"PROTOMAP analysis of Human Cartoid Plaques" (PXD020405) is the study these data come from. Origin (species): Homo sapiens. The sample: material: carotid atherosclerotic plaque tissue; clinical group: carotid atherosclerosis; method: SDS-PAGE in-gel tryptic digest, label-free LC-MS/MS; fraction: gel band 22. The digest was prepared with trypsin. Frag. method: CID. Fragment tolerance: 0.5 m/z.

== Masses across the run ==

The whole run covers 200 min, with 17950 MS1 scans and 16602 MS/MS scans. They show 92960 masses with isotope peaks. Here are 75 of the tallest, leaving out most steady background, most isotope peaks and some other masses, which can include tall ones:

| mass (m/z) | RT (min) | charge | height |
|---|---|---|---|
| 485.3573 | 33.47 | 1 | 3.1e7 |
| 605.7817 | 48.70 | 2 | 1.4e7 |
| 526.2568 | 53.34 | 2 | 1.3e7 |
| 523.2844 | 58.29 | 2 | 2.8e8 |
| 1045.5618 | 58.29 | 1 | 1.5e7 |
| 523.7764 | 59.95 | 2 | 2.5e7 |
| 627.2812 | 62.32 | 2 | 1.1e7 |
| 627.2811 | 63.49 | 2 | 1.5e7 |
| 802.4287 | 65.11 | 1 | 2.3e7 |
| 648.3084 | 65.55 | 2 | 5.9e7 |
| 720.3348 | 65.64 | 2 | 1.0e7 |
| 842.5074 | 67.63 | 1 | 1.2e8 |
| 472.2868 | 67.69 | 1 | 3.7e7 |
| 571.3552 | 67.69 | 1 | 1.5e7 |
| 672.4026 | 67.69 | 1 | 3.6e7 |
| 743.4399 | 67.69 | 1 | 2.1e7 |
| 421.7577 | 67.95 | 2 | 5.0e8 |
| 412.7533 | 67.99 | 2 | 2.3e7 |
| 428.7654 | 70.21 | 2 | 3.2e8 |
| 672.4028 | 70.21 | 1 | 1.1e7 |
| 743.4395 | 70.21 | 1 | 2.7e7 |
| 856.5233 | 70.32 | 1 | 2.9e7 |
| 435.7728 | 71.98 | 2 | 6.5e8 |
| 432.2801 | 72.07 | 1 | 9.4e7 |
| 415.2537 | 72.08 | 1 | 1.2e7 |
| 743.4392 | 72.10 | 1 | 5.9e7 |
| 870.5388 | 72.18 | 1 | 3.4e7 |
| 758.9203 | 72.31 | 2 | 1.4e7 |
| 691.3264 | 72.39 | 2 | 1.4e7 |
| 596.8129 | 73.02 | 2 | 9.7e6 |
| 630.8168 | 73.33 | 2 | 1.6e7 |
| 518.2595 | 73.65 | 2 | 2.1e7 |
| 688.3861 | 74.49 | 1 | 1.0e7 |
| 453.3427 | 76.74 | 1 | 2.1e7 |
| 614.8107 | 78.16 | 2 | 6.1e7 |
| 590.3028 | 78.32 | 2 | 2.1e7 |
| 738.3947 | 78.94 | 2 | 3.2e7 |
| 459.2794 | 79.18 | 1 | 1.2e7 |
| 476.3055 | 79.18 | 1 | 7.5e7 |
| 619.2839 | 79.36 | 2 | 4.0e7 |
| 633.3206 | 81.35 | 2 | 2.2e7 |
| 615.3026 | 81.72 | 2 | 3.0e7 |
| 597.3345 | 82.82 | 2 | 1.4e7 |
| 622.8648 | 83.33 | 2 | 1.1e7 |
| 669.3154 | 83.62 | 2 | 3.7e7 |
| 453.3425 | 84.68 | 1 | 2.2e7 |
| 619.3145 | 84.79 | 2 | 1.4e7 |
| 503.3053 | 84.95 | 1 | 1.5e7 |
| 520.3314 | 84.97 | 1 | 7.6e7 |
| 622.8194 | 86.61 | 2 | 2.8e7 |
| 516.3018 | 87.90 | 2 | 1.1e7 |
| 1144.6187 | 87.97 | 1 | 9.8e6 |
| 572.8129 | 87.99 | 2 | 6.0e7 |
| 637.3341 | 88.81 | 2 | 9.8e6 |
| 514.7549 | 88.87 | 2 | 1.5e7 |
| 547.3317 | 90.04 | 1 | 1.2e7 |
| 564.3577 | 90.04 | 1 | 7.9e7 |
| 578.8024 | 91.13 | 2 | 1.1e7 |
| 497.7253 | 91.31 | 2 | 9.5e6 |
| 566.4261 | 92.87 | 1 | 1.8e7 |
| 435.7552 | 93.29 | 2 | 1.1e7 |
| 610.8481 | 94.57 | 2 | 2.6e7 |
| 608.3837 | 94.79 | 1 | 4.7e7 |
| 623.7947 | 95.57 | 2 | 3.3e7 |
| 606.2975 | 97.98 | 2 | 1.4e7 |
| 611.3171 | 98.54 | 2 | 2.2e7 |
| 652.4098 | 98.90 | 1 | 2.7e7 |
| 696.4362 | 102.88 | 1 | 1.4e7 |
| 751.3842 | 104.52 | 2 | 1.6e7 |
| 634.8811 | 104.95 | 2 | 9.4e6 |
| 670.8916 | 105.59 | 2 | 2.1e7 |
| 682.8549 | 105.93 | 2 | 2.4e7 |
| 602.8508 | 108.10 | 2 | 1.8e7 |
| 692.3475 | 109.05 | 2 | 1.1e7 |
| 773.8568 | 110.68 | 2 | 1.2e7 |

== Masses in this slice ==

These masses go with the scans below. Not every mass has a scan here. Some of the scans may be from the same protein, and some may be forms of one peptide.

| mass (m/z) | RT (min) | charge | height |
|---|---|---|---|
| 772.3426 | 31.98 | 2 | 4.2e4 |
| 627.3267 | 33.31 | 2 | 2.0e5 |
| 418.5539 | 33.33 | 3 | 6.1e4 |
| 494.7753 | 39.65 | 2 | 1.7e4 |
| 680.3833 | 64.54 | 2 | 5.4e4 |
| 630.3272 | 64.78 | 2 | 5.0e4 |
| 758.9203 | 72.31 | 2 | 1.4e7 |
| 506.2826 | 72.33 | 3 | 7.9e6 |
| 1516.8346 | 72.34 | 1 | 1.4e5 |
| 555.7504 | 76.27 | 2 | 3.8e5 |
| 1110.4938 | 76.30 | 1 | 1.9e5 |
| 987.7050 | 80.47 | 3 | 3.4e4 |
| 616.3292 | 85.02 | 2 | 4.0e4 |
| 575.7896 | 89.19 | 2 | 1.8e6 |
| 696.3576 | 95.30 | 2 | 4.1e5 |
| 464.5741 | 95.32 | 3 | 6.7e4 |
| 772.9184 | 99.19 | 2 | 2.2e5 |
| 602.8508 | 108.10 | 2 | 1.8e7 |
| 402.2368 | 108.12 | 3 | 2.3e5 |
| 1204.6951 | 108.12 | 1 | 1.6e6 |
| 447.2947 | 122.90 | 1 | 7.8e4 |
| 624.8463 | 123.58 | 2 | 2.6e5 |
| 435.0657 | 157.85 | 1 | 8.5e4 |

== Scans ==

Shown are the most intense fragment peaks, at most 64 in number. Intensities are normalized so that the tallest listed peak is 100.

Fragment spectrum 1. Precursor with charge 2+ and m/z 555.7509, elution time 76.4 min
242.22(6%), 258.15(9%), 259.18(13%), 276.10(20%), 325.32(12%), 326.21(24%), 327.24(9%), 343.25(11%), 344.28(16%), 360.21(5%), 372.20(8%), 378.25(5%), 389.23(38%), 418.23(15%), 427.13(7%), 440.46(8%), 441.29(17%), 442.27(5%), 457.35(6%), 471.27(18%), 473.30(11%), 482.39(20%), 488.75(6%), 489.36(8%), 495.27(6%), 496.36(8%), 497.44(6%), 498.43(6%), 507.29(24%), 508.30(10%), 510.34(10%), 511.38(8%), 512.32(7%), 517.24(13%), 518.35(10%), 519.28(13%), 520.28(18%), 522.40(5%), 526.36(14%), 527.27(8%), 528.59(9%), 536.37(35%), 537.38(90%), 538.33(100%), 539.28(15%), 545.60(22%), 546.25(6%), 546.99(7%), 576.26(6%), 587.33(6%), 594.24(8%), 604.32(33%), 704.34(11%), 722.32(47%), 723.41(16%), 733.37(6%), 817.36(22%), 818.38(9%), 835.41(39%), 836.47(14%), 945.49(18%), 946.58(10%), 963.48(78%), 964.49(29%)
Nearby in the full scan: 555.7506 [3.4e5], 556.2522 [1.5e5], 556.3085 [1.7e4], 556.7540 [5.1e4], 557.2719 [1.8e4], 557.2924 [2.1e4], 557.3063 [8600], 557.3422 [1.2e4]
Match: EFTESQLQE (almost certain, 99%)
Fragment annotation:
| m/z | ion |
|---|---|
| 258.15 | y2-18 |
| 259.18 | b2-18 |
| 276.10 | y2 |
| 360.21 | b3-18 |
| 372.20 | y3-17 |
| 378.25 | b3 |
| 389.23 | y3 |
| 507.29 | b4 |
| 508.30 | b4 M+1 |
| 517.24 | y4 |
| 546.99 | p-18^2 |
| 576.26 | b5-18 |
| 587.33 | y5-17 |
| 594.24 | b5 |
| 604.32 | y5 |
| 704.34 | b6-18 |
| 722.32 | b6 |
| 723.41 | b6 M+1 |
| 733.37 | y6 |
| 817.36 | b7-18 or y7-17 |
| 835.41 | b7 |
| 836.47 | b7 M+1 |
| 945.49 | b8-18 |
| 946.58 | b8-18 M+1 |
| 963.48 | b8 |

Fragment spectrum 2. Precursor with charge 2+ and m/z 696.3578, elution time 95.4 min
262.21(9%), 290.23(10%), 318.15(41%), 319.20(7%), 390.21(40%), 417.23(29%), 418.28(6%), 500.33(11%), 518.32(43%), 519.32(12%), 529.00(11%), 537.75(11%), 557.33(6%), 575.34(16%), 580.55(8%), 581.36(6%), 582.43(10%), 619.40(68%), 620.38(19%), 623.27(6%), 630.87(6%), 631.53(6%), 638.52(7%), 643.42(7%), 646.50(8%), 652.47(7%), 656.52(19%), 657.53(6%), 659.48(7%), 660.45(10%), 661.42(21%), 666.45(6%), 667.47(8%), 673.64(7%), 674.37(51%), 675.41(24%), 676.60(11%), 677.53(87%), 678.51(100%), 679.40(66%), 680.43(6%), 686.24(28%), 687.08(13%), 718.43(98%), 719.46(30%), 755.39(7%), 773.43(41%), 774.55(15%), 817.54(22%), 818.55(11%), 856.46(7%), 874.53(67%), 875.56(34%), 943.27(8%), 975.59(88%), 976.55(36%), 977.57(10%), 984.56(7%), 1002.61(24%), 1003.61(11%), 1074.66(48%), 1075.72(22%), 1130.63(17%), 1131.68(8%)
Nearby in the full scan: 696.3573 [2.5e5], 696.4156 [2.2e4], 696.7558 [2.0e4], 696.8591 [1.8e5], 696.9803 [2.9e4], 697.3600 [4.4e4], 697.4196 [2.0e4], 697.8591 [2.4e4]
Match: MWVTGVVTQGASR (almost certain, 99%)
Fragment annotation:
| m/z | ion |
|---|---|
| 262.21 | y2 |
| 290.23 | a2 |
| 318.15 | b2 |
| 390.21 | y4 |
| 417.23 | b3 |
| 418.28 | b3 M+1 |
| 500.33 | b4-18 or y5-18 |
| 518.32 | y5 or b4 |
| 529.00 | y11-18^2 |
| 557.33 | b5-18 |
| 575.34 | b5 |
| 619.40 | y6 |
| 620.38 | y6 M+1 |
| 630.87 | y12^2 |
| 674.37 | b6 |
| 675.41 | b6 M+1 |
| 718.43 | y7 |
| 719.46 | y7 M+1 |
| 755.39 | b7-18 |
| 773.43 | b7 |
| 774.55 | b7 M+1 |
| 817.54 | y8 |
| 818.55 | y8 M+1 |
| 874.53 | y9 |
| 875.56 | y9 M+1 |
| 975.59 | y10 |
| 976.55 | y10 M+1 |
| 984.56 | b9-18 |
| 1002.61 | b9 |
| 1003.61 | b9 M+1 |
| 1074.66 | y11 |
| 1075.72 | y11 M+1 |
| 1130.63 | b11 |
| 1131.68 | b11 M+1 |

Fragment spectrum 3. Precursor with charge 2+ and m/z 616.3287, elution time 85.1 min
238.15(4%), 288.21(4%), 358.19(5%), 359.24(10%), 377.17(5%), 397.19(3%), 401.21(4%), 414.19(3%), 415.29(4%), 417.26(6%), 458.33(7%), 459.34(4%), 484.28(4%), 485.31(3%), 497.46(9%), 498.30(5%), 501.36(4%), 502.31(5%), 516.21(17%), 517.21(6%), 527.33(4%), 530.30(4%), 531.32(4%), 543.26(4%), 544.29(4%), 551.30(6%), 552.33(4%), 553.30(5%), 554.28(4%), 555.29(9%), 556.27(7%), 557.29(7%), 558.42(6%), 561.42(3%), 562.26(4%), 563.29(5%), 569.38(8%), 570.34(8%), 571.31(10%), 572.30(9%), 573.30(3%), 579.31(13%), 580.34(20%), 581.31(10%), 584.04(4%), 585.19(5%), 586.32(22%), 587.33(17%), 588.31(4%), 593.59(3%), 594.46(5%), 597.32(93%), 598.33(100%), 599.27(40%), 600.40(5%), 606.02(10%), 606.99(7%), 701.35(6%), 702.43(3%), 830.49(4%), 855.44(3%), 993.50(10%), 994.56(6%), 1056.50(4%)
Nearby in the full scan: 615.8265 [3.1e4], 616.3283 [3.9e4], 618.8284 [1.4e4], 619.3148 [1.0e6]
Match: C(+71.04)ILNEKGDLR (less likely, 20%); ELSEAERQLR isolated at M+1 (less likely, 15%)
More than one peptide fits the precursor and some of the fragments.
Fragment annotation, assuming the first:
| m/z | ion |
|---|---|
| 359.24 | y6^2 |
| 401.21 | b3 |
| 497.46 | b4-18 |
| 570.34 | y5-18 |
| 571.31 | y5-17 |

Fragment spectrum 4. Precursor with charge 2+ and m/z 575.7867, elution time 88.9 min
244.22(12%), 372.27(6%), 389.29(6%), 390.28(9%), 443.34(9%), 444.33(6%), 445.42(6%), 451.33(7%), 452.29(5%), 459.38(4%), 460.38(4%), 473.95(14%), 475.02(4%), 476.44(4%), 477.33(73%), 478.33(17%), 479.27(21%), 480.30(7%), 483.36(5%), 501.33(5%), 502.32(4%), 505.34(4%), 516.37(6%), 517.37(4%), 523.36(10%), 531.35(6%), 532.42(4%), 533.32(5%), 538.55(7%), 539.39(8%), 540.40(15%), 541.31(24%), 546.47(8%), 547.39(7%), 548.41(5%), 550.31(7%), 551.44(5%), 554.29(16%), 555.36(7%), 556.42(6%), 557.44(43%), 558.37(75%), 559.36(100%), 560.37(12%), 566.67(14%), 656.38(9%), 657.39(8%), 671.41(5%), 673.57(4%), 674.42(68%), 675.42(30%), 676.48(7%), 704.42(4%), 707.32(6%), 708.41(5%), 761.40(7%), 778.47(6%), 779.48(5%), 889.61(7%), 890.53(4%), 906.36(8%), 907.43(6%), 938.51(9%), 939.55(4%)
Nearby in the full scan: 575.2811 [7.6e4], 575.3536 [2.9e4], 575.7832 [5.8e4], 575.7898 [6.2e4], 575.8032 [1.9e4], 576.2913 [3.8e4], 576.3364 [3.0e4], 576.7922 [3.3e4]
Match: DEQAFLGKDK (more likely than not, 75%)
Fragment annotation:
| m/z | ion |
|---|---|
| 244.22 | y2-18 |
| 372.27 | y3-18 |
| 390.28 | y3 |
| 566.67 | p-18^2 |
| 704.42 | b6 |
| 707.32 | y6 |
| 778.47 | y7 |

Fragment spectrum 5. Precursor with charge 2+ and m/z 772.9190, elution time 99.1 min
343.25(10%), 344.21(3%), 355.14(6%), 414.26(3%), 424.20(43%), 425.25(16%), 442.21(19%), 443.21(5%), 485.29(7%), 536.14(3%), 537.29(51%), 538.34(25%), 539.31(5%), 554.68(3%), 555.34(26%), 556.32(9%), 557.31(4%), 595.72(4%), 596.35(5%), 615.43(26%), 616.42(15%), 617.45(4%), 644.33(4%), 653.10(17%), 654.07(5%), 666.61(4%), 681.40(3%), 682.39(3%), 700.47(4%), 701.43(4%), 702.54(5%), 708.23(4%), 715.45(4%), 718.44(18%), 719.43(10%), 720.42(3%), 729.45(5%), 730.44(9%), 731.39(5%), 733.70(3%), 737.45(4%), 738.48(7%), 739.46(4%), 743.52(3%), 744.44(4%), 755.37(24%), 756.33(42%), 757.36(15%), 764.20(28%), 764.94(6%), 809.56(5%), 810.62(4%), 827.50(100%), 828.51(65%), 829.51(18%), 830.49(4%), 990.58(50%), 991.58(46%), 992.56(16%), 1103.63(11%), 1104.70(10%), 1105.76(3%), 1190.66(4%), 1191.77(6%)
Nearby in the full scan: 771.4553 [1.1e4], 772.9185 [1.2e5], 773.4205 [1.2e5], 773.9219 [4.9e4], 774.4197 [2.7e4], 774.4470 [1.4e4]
Match: (+27.99)-LVNSLYPDGSKPVK (highly likely, 90%)
Fragment annotation:
| m/z | ion |
|---|---|
| 343.25 | y3 |
| 355.14 | b3 |
| 424.20 | b4-18 |
| 442.21 | b4 |
| 443.21 | b4 M+1 |
| 537.29 | b5-18 |
| 555.34 | b5 |
| 556.32 | b5 M+1 |
| 615.43 | y6 |
| 653.10 | y12^2 |
| 700.47 | b6-18 |
| 701.43 | b6-17 |
| 702.54 | y13^2 |
| 718.44 | b6 |
| 719.43 | b6 M+1 |
| 730.44 | y7 |
| 731.39 | y7 M+1 |
| 764.20 | p-18^2 |
| 809.56 | y8-18 |
| 827.50 | y8 |
| 828.51 | y8 M+1 |
| 990.58 | y9 |
| 1103.63 | y10 |
| 1190.66 | y11 |

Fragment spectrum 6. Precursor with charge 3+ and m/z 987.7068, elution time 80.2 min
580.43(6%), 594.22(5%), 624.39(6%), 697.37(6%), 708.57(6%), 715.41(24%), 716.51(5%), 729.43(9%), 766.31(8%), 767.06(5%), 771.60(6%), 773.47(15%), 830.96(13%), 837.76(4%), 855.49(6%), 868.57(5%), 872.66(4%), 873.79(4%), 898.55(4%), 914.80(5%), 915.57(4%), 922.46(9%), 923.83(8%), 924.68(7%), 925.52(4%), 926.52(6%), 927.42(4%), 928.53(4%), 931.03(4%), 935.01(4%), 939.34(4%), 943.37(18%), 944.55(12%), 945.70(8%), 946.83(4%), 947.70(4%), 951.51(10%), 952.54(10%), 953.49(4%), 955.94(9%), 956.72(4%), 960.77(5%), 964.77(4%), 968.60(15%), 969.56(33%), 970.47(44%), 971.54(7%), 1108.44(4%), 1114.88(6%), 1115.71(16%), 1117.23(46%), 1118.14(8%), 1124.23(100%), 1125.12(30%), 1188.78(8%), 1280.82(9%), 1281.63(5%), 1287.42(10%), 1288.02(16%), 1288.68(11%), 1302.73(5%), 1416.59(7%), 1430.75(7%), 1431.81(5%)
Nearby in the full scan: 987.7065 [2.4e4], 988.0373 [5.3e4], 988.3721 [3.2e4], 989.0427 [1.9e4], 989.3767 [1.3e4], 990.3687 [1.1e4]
Match: QC(+57.02)VPTEPC(+57.02)EDAE(+14.02)DDC(+57.02)GNDFQC(+57.02)STGR (less likely, 10%); QC(+57.02)VPTEPC(+57.02)E(+14.02)DAEDDC(+57.02)GNDFQC(+57.02)STGR (less likely, 10%); QC(+57.02)VPTEPC(+57.02)EDAEDD(+14.02)C(+57.02)GNDFQC(+57.02)STGR (less likely, 10%)
These differ only in where the modification sits.
Fragment annotation, assuming the first:
| m/z | ion |
|---|---|
| 580.43 | y5 |
| 697.37 | b6-18 |
| 715.41 | b6 |
| 716.51 | b6 M+1 |
| 766.31 | y13^2 |
| 773.47 | b13^2 |
| 830.96 | b14^2 |
| 855.49 | y7 |
| 970.47 | y8 |
| 971.54 | y8 M+1 |
| 1124.23 | y19^2 |
| 1188.78 | y20^2 |
| 1287.42 | b11 or y22^2 |
| 1416.59 | y12 |
| 1430.75 | b12 |
| 1431.81 | b12 M+1 |

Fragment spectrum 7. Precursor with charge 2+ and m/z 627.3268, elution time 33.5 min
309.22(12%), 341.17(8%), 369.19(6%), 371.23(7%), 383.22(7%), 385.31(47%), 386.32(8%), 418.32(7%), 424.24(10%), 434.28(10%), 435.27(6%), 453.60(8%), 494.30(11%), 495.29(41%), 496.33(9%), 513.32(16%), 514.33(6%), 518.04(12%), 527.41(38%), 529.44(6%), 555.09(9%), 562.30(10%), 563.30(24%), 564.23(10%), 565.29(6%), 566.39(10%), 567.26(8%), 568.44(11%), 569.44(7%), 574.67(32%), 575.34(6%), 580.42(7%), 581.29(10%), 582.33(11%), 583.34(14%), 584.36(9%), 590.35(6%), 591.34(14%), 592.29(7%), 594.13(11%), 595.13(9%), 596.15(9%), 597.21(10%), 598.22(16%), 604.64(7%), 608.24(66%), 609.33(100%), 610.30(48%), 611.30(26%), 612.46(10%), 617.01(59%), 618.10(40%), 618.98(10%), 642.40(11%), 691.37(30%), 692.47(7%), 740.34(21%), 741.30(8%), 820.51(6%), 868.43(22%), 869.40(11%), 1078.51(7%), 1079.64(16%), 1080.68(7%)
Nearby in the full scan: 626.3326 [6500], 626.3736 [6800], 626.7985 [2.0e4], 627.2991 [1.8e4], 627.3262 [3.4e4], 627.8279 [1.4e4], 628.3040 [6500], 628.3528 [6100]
Match: SIFSKKEGSDR (almost certain, 99%)
Fragment annotation:
| m/z | ion |
|---|---|
| 434.28 | y4 |
| 435.27 | b4 |
| 527.41 | y9^2 |
| 563.30 | y5 or b5 |
| 691.37 | y6 |
| 692.47 | y6 M+1 |
| 820.51 | b7 |
| 1079.64 | b10 |
| 1080.68 | b10 M+1 |

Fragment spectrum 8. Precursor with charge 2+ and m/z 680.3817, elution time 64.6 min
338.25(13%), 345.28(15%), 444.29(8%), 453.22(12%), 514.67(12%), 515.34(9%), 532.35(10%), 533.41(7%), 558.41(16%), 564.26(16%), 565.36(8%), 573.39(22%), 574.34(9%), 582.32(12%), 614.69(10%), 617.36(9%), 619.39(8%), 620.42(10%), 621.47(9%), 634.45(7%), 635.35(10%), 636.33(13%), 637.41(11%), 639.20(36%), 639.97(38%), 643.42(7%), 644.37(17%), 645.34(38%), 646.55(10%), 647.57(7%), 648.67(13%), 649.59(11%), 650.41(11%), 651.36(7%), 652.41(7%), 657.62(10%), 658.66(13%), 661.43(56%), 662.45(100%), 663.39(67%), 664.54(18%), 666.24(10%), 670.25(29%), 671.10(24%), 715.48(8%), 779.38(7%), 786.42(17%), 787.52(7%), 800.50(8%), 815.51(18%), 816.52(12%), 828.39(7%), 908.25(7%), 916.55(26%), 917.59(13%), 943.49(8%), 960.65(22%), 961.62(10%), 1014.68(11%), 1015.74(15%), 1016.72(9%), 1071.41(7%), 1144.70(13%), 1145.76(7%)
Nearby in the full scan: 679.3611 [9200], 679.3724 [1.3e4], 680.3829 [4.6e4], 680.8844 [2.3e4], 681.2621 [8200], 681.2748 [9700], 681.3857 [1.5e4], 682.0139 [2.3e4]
Match: SKEVTGIITQGAR (almost certain, 99%)
Fragment annotation:
| m/z | ion |
|---|---|
| 345.28 | b3 |
| 444.29 | b4 |
| 515.34 | y5-17 |
| 532.35 | y5 |
| 645.34 | y6 |
| 715.48 | b7 |
| 800.50 | a8 |
| 815.51 | y8 |
| 816.52 | y8 M+1 |
| 828.39 | b8 |
| 916.55 | y9 |
| 917.59 | y9 M+1 |
| 1015.74 | y10 |
| 1016.72 | y10 M+1 |
| 1144.70 | y11 |
| 1145.76 | y11 M+1 |

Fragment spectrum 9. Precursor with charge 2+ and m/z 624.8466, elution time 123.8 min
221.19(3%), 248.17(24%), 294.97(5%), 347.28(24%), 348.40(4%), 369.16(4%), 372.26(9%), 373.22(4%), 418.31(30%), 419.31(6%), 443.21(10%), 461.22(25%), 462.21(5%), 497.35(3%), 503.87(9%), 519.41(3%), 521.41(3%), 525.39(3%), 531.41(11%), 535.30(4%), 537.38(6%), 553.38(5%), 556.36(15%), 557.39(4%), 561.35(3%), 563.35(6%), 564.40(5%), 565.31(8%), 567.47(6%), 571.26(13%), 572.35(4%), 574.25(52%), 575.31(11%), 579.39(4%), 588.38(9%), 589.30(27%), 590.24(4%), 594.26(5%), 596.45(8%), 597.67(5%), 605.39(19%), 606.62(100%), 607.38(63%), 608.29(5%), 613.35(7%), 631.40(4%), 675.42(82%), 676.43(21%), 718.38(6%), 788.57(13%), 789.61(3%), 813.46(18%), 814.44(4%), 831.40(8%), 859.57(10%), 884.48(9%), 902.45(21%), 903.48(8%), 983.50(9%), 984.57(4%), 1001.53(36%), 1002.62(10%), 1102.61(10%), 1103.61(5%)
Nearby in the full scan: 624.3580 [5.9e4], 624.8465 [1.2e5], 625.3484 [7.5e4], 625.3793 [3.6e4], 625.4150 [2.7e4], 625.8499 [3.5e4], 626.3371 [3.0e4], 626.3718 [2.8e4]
Match: (+27.99)-TLM(+15.99)ALGSLAVTK (more likely than not, 75%); T(+27.99)LM(+15.99)ALGSLAVTK (less likely, 10%)
These differ only in where the modification sits.
Fragment annotation, assuming the first:
| m/z | ion |
|---|---|
| 248.17 | y2 |
| 347.28 | y3 |
| 372.26 | b3-18 |
| 418.31 | y4 |
| 419.31 | y4 M+1 |
| 443.21 | b4-18 |
| 461.22 | b4 |
| 462.21 | b4 M+1 |
| 503.87 | y10^2 |
| 531.41 | y5 |
| 556.36 | b5-18 |
| 557.39 | b5-18 M+1 |
| 574.25 | b5 |
| 575.31 | b5 M+1 |
| 613.35 | b6-18 |
| 631.40 | b6 |
| 675.42 | y7 |
| 676.43 | y7 M+1 |
| 718.38 | b7 |
| 788.57 | y8 |
| 789.61 | y8 M+1 |
| 813.46 | b8-18 |
| 814.44 | b8-18 M+1 |
| 831.40 | b8 |
| 859.57 | y9 |
| 884.48 | b9-18 |
| 902.45 | b9 |
| 903.48 | b9 M+1 |
| 983.50 | b10-18 |
| 984.57 | b10-18 M+1 |
| 1001.53 | b10 |
| 1002.62 | b10 M+1 |
| 1102.61 | b11 |
| 1103.61 | b11 M+1 |

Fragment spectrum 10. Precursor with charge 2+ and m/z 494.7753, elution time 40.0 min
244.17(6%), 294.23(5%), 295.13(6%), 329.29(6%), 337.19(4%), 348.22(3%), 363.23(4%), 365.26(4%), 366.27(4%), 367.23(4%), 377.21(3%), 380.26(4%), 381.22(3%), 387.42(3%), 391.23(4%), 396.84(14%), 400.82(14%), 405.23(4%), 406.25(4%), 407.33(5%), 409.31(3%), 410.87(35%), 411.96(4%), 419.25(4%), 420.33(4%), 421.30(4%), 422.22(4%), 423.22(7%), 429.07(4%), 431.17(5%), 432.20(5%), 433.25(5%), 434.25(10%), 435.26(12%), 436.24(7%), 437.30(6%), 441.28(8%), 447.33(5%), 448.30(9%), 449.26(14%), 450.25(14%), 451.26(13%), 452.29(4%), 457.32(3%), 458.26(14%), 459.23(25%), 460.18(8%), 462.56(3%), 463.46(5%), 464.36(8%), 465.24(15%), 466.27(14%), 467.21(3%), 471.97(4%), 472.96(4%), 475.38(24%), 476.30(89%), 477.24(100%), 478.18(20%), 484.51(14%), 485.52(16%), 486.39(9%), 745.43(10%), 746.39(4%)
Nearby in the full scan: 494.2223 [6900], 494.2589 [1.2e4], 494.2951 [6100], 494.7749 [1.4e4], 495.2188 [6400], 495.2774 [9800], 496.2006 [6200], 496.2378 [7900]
Match: unknown

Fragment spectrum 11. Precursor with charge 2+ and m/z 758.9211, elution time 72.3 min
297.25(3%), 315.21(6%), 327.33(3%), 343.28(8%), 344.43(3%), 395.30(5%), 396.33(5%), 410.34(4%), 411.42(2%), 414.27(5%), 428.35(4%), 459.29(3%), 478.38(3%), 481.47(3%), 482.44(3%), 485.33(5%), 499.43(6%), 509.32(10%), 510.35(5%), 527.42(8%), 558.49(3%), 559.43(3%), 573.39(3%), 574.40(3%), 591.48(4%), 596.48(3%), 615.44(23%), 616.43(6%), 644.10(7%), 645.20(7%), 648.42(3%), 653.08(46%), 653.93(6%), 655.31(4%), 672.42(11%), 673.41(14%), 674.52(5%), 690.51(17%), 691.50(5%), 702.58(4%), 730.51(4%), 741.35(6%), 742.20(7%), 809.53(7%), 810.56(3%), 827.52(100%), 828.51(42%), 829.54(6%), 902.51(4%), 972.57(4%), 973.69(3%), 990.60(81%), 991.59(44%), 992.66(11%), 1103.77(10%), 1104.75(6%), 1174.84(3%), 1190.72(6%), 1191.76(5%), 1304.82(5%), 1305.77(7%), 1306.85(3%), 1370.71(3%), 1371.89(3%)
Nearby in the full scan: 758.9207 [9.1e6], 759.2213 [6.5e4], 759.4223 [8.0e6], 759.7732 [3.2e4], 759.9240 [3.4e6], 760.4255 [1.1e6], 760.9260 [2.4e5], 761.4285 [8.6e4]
Compared with scan 5, this peptide measures about 28.00 Da lighter. Shared peaks include that scan's y6, y7, y8, y9, y10, y11, y12^2 and y13^2. Moved by the same mass: scan 5's b3 to 327.33, b4 to 414.27, b5 to 527.42, b6 to 690.51.
Match: LVNSLYPDGSKPVK (almost certain, 99%)
Fragment annotation:
| m/z | ion |
|---|---|
| 327.33 | b3 |
| 343.28 | y3 |
| 414.27 | b4 |
| 499.43 | a5 |
| 509.32 | b5-18 |
| 527.42 | b5 |
| 558.49 | y5 |
| 615.44 | y6 |
| 616.43 | y6 M+1 |
| 653.08 | y12^2 |
| 672.42 | b6-18 |
| 673.41 | b6-17 |
| 674.52 | b6-17 M+1 |
| 690.51 | b6 |
| 691.50 | b6 M+1 |
| 702.58 | y13^2 |
| 730.51 | y7 |
| 809.53 | y8-18 |
| 827.52 | y8 |
| 828.51 | y8 M+1 |
| 902.51 | b8 |
| 972.57 | y9-18 |
| 973.69 | y9-18 M+1 |
| 990.60 | y9 |
| 991.59 | y9 M+1 |
| 1103.77 | y10 |
| 1104.75 | y10 M+1 |
| 1190.72 | y11 |
| 1191.76 | y11 M+1 |
| 1304.82 | y12 |
| 1370.71 | b13 |
| 1371.89 | b13 M+1 |

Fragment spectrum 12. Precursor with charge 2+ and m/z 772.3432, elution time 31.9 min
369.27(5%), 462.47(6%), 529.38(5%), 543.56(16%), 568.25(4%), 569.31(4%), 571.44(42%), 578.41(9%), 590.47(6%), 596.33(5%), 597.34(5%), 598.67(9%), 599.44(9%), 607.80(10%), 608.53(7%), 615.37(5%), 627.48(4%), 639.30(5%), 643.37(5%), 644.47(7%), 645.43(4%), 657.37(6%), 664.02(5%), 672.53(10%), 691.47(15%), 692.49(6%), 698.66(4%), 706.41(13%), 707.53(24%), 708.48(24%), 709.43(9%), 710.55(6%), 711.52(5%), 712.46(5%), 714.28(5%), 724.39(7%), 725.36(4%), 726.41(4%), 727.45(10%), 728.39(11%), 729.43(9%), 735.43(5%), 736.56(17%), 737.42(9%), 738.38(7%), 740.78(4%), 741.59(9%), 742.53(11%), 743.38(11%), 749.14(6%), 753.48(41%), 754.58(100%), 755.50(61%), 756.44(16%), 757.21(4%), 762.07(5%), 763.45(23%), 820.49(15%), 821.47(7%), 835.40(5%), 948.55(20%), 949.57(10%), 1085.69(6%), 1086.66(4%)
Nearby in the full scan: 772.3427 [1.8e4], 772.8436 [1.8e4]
Match: EAEEHQETQC(+71.04)LR (more likely than not, 70%)
Fragment annotation:
| m/z | ion |
|---|---|
| 462.47 | y3 |
| 543.56 | y8^2 |
| 568.25 | a5 |
| 578.41 | b5-18 |
| 590.47 | y4 |
| 596.33 | b5 |
| 607.80 | y9^2 |
| 672.53 | y10^2 |
| 691.47 | y5 |
| 692.49 | y5 M+1 |
| 706.41 | b6-18 |
| 724.39 | b6 |
| 725.36 | b6 M+1 |
| 763.45 | p-18^2 |
| 820.49 | y6 |
| 821.47 | y6 M+1 |
| 835.40 | b7-18 |
| 948.55 | y7 |
| 949.57 | y7 M+1 |
| 1085.69 | y8 |
| 1086.66 | y8 M+1 |

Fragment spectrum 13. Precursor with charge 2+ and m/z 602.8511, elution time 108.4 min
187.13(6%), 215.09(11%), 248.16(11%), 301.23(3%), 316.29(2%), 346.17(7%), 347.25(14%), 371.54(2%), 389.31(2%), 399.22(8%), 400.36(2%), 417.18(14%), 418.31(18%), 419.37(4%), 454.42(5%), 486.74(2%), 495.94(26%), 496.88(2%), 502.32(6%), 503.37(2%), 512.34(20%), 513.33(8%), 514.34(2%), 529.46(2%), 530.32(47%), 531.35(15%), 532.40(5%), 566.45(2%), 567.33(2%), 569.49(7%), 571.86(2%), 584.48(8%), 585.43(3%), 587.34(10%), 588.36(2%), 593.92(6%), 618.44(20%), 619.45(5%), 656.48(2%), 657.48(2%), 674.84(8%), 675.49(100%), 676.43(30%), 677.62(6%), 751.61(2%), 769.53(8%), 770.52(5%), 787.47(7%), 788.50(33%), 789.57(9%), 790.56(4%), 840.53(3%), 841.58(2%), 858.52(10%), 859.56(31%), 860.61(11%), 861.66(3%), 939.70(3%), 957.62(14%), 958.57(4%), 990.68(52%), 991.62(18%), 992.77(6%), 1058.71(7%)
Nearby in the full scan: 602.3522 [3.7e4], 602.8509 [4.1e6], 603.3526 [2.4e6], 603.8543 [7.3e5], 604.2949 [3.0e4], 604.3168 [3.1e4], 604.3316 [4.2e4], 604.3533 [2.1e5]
Match: TLMALGSLAVTK (almost certain, 99%)
Fragment annotation:
| m/z | ion |
|---|---|
| 187.13 | a2 |
| 215.09 | b2 |
| 248.16 | y2 |
| 346.17 | b3 |
| 347.25 | y3 |
| 399.22 | b4-18 |
| 417.18 | b4 |
| 418.31 | y4 |
| 419.37 | y4 M+1 |
| 495.94 | y10^2 |
| 502.32 | a5 |
| 512.34 | b5-18 |
| 530.32 | b5 |
| 531.35 | y5 |
| 532.40 | y5 M+1 |
| 587.34 | b6 |
| 588.36 | b6 M+1 |
| 593.92 | p-18^2 |
| 618.44 | y6 |
| 619.45 | y6 M+1 |
| 656.48 | b7-18 |
| 675.49 | y7 |
| 676.43 | y7 M+1 |
| 769.53 | b8-18 |
| 787.47 | b8 |
| 788.50 | y8 |
| 789.57 | y8 M+1 |
| 840.53 | b9-18 |
| 858.52 | b9 |
| 859.56 | y9 |
| 860.61 | y9 M+1 |
| 939.70 | b10-18 |
| 957.62 | b10 |
| 958.57 | b10 M+1 |
| 990.68 | y10 |
| 991.62 | y10 M+1 |
| 1058.71 | b11 |

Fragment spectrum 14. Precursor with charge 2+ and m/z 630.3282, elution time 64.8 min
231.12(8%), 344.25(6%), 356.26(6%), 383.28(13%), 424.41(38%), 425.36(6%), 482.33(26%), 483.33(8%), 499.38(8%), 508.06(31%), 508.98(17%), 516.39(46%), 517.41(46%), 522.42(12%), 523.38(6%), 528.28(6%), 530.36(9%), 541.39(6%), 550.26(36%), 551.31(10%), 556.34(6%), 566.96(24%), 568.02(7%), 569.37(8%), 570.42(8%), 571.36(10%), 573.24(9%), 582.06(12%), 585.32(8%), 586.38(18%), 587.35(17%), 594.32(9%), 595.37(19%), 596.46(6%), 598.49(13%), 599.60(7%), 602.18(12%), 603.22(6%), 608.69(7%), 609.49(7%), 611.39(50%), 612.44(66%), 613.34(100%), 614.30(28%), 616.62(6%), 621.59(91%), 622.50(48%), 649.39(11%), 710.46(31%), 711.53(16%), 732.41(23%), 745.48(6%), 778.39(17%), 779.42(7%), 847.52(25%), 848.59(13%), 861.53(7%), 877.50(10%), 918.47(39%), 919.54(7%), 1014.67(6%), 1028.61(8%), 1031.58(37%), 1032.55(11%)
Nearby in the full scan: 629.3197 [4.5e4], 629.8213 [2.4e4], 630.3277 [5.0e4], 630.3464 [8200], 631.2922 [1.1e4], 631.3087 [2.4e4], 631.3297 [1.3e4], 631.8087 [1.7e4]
Match: (+27.99)-VVGEHVEVHAR (more likely than not, 80%)
Fragment annotation:
| m/z | ion |
|---|---|
| 383.28 | y3 |
| 424.41 | y7^2 |
| 482.33 | y4 |
| 483.33 | y4 M+1 |
| 508.06 | b9^2 |
| 517.41 | y9^2 |
| 550.26 | b5 |
| 551.31 | b5 M+1 |
| 566.96 | y10^2 |
| 594.32 | y5-17 |
| 611.39 | y5 |
| 621.59 | p-18^2 |
| 649.39 | b6 |
| 710.46 | y6 |
| 711.53 | y6 M+1 |
| 778.39 | b7 |
| 779.42 | b7 M+1 |
| 847.52 | y7 |
| 848.59 | y7 M+1 |
| 877.50 | b8 |
| 1014.67 | b9 |

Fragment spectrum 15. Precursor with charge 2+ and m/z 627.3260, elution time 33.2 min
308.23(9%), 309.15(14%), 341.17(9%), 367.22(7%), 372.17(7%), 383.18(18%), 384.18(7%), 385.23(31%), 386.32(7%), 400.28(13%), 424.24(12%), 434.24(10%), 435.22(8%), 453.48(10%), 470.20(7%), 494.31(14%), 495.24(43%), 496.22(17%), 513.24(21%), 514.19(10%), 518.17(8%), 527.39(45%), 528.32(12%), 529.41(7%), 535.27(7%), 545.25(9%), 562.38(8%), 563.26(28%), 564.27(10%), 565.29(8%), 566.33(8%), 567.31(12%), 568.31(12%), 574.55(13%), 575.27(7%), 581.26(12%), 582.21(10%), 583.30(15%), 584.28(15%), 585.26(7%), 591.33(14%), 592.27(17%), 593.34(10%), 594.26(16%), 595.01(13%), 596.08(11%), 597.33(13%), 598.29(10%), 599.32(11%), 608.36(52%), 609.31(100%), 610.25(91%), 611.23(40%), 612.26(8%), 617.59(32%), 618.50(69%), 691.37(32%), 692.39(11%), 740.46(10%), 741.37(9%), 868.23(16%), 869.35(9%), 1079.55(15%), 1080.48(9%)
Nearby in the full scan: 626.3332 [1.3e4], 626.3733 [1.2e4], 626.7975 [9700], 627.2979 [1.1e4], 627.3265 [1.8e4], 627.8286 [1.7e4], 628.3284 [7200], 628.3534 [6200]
Same precursor as scan 7 and at about the same time. Shared peaks include scan 7's b4, b10, y4, y6 and y9^2.
Match: SIFSKKEGSDR (almost certain, 99%)
Fragment annotation:
| m/z | ion |
|---|---|
| 434.24 | y4 |
| 435.22 | b4 |
| 527.39 | y9^2 |
| 535.27 | a5 |
| 545.25 | y5-18 or b5-18 |
| 563.26 | y5 |
| 564.27 | y5 M+1 |
| 618.50 | p-18^2 |
| 691.37 | y6 |
| 692.39 | y6 M+1 |
| 1079.55 | b10 |
| 1080.48 | b10 M+1 |

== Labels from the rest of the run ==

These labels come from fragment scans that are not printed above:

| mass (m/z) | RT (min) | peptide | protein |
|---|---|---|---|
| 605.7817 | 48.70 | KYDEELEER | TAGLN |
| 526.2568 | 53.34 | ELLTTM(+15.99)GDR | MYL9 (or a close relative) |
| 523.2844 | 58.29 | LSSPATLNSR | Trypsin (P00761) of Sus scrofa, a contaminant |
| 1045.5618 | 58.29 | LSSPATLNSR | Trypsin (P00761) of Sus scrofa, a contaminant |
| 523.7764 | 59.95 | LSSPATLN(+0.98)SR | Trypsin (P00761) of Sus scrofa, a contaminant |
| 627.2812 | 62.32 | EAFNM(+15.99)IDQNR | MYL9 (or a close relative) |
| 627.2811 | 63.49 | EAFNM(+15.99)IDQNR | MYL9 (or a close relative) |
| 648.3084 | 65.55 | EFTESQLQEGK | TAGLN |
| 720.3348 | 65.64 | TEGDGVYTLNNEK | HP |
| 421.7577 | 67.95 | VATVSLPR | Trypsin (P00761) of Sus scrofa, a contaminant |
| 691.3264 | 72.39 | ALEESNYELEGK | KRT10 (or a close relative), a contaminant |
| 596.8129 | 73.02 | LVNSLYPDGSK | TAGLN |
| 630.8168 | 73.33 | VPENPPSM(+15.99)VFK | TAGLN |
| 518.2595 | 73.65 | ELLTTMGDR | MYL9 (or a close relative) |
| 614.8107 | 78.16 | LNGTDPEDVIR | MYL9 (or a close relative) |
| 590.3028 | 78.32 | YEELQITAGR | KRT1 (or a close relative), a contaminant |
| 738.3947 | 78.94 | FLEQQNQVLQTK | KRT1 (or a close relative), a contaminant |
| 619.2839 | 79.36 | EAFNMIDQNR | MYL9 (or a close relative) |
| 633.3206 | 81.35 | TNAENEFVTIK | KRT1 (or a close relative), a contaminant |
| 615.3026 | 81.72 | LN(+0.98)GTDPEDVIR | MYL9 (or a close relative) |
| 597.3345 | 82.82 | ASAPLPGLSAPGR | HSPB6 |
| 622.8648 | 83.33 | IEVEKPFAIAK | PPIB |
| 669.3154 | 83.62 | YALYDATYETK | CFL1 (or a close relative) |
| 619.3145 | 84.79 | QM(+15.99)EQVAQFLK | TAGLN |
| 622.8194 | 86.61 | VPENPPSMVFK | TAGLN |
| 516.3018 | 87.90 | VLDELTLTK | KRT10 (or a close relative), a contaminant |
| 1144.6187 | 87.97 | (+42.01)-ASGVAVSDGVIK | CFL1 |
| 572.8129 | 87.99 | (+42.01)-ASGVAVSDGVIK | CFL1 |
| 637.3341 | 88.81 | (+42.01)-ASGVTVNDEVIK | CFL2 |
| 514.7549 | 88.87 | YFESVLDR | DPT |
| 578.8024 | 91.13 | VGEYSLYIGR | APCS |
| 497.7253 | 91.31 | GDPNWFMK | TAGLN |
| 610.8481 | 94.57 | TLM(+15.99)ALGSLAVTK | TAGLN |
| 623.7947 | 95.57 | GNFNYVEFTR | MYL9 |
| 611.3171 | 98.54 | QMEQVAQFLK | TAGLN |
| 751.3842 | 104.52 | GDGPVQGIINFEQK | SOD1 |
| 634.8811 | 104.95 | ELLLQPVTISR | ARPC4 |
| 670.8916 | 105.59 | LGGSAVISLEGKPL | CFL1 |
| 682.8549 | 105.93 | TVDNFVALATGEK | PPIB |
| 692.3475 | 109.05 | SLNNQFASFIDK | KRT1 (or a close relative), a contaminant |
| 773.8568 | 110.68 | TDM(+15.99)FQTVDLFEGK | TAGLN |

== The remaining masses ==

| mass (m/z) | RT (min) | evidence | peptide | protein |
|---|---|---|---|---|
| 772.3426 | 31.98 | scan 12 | EAEEHQETQC(+71.04)LR (uncertain) | RARRES2, if the peptide is right |
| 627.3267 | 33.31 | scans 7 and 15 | SIFSKKEGSDR | DPT |
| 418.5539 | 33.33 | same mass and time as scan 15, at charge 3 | SIFSKKEGSDR | DPT |
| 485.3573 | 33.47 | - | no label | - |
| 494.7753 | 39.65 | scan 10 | no label | - |
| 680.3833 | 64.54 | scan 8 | SKEVTGIITQGAR | MFGE8 |
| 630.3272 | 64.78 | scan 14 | (+27.99)-VVGEHVEVHAR (uncertain) | HSPB6, if the peptide is right |
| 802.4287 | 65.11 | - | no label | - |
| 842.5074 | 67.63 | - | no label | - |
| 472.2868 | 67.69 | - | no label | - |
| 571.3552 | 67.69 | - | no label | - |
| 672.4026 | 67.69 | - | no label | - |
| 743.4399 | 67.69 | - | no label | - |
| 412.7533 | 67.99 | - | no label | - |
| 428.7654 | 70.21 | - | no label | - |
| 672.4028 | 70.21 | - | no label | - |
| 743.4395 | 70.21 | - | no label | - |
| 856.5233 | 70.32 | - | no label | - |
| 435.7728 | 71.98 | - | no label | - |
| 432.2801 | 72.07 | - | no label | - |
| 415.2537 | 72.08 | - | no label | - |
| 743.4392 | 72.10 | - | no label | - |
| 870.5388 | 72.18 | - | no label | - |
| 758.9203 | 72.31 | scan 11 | LVNSLYPDGSKPVK | TAGLN |
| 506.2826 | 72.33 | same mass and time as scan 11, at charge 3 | LVNSLYPDGSKPVK | TAGLN |
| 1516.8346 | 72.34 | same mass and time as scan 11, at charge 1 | LVNSLYPDGSKPVK | TAGLN |
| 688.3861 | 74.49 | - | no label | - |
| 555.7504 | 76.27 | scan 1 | EFTESQLQE | TAGLN |
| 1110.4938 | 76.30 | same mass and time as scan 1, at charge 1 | EFTESQLQE | TAGLN |
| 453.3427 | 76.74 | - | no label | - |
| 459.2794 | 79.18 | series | likely a PEG-type polymer or detergent, in a series 44.026 Da apart in neutral mass | - |
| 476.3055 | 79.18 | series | likely a PEG-type polymer or detergent, in a series 44.026 Da apart in neutral mass | - |
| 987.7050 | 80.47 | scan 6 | QC(+57.02)VPTEPC(+57.02)EDAE(+14.02)DDC(+57.02)GNDFQC(+57.02)STGR (only a guess) | C9, if the peptide is right |
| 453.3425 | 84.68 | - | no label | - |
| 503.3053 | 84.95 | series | likely a PEG-type polymer or detergent, in a series 44.026 Da apart in neutral mass | - |
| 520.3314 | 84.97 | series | likely a PEG-type polymer or detergent, in a series 44.026 Da apart in neutral mass | - |
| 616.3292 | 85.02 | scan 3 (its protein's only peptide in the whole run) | C(+71.04)ILNEKGDLR (only a guess) | LRP1B, if the peptide is right (rests on one peptide) |
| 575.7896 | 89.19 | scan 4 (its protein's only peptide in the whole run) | DEQAFLGKDK (uncertain) | CNST, if the peptide is right (rests on one peptide) |
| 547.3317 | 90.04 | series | likely a PEG-type polymer or detergent, in a series 44.026 Da apart in neutral mass | - |
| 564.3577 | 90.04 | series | likely a PEG-type polymer or detergent, in a series 44.026 Da apart in neutral mass | - |
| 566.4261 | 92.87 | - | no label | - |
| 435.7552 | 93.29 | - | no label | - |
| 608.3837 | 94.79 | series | likely a PEG-type polymer or detergent, in a series 44.026 Da apart in neutral mass | - |
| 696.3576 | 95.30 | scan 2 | MWVTGVVTQGASR | MFGE8 |
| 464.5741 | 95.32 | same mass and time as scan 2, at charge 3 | MWVTGVVTQGASR | MFGE8 |
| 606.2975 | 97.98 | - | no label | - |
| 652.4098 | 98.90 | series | likely a PEG-type polymer or detergent, in a series 44.026 Da apart in neutral mass | - |
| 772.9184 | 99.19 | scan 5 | (+27.99)-LVNSLYPDGSKPVK | TAGLN |
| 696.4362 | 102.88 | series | likely a PEG-type polymer or detergent, in a series 44.026 Da apart in neutral mass | - |
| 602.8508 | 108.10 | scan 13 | TLMALGSLAVTK | TAGLN |
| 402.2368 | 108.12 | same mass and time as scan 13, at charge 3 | TLMALGSLAVTK | TAGLN |
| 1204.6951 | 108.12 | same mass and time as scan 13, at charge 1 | TLMALGSLAVTK | TAGLN |
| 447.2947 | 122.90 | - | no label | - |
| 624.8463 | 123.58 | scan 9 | (+27.99)-TLM(+15.99)ALGSLAVTK (site uncertain) | TAGLN |
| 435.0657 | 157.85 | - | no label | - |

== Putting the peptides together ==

- Scans 1, 5, 9, 11 and 13: 3 peptides of Transgelin (TAGLN, Q01995). These scans cover residues 65-78, 129-140 and 162-170 of its 201 residues.
- Scans 2 and 8: 2 peptides of Lactadherin (MFGE8, Q08431). These scans cover residues 136-148 and 296-308 of its 387 residues.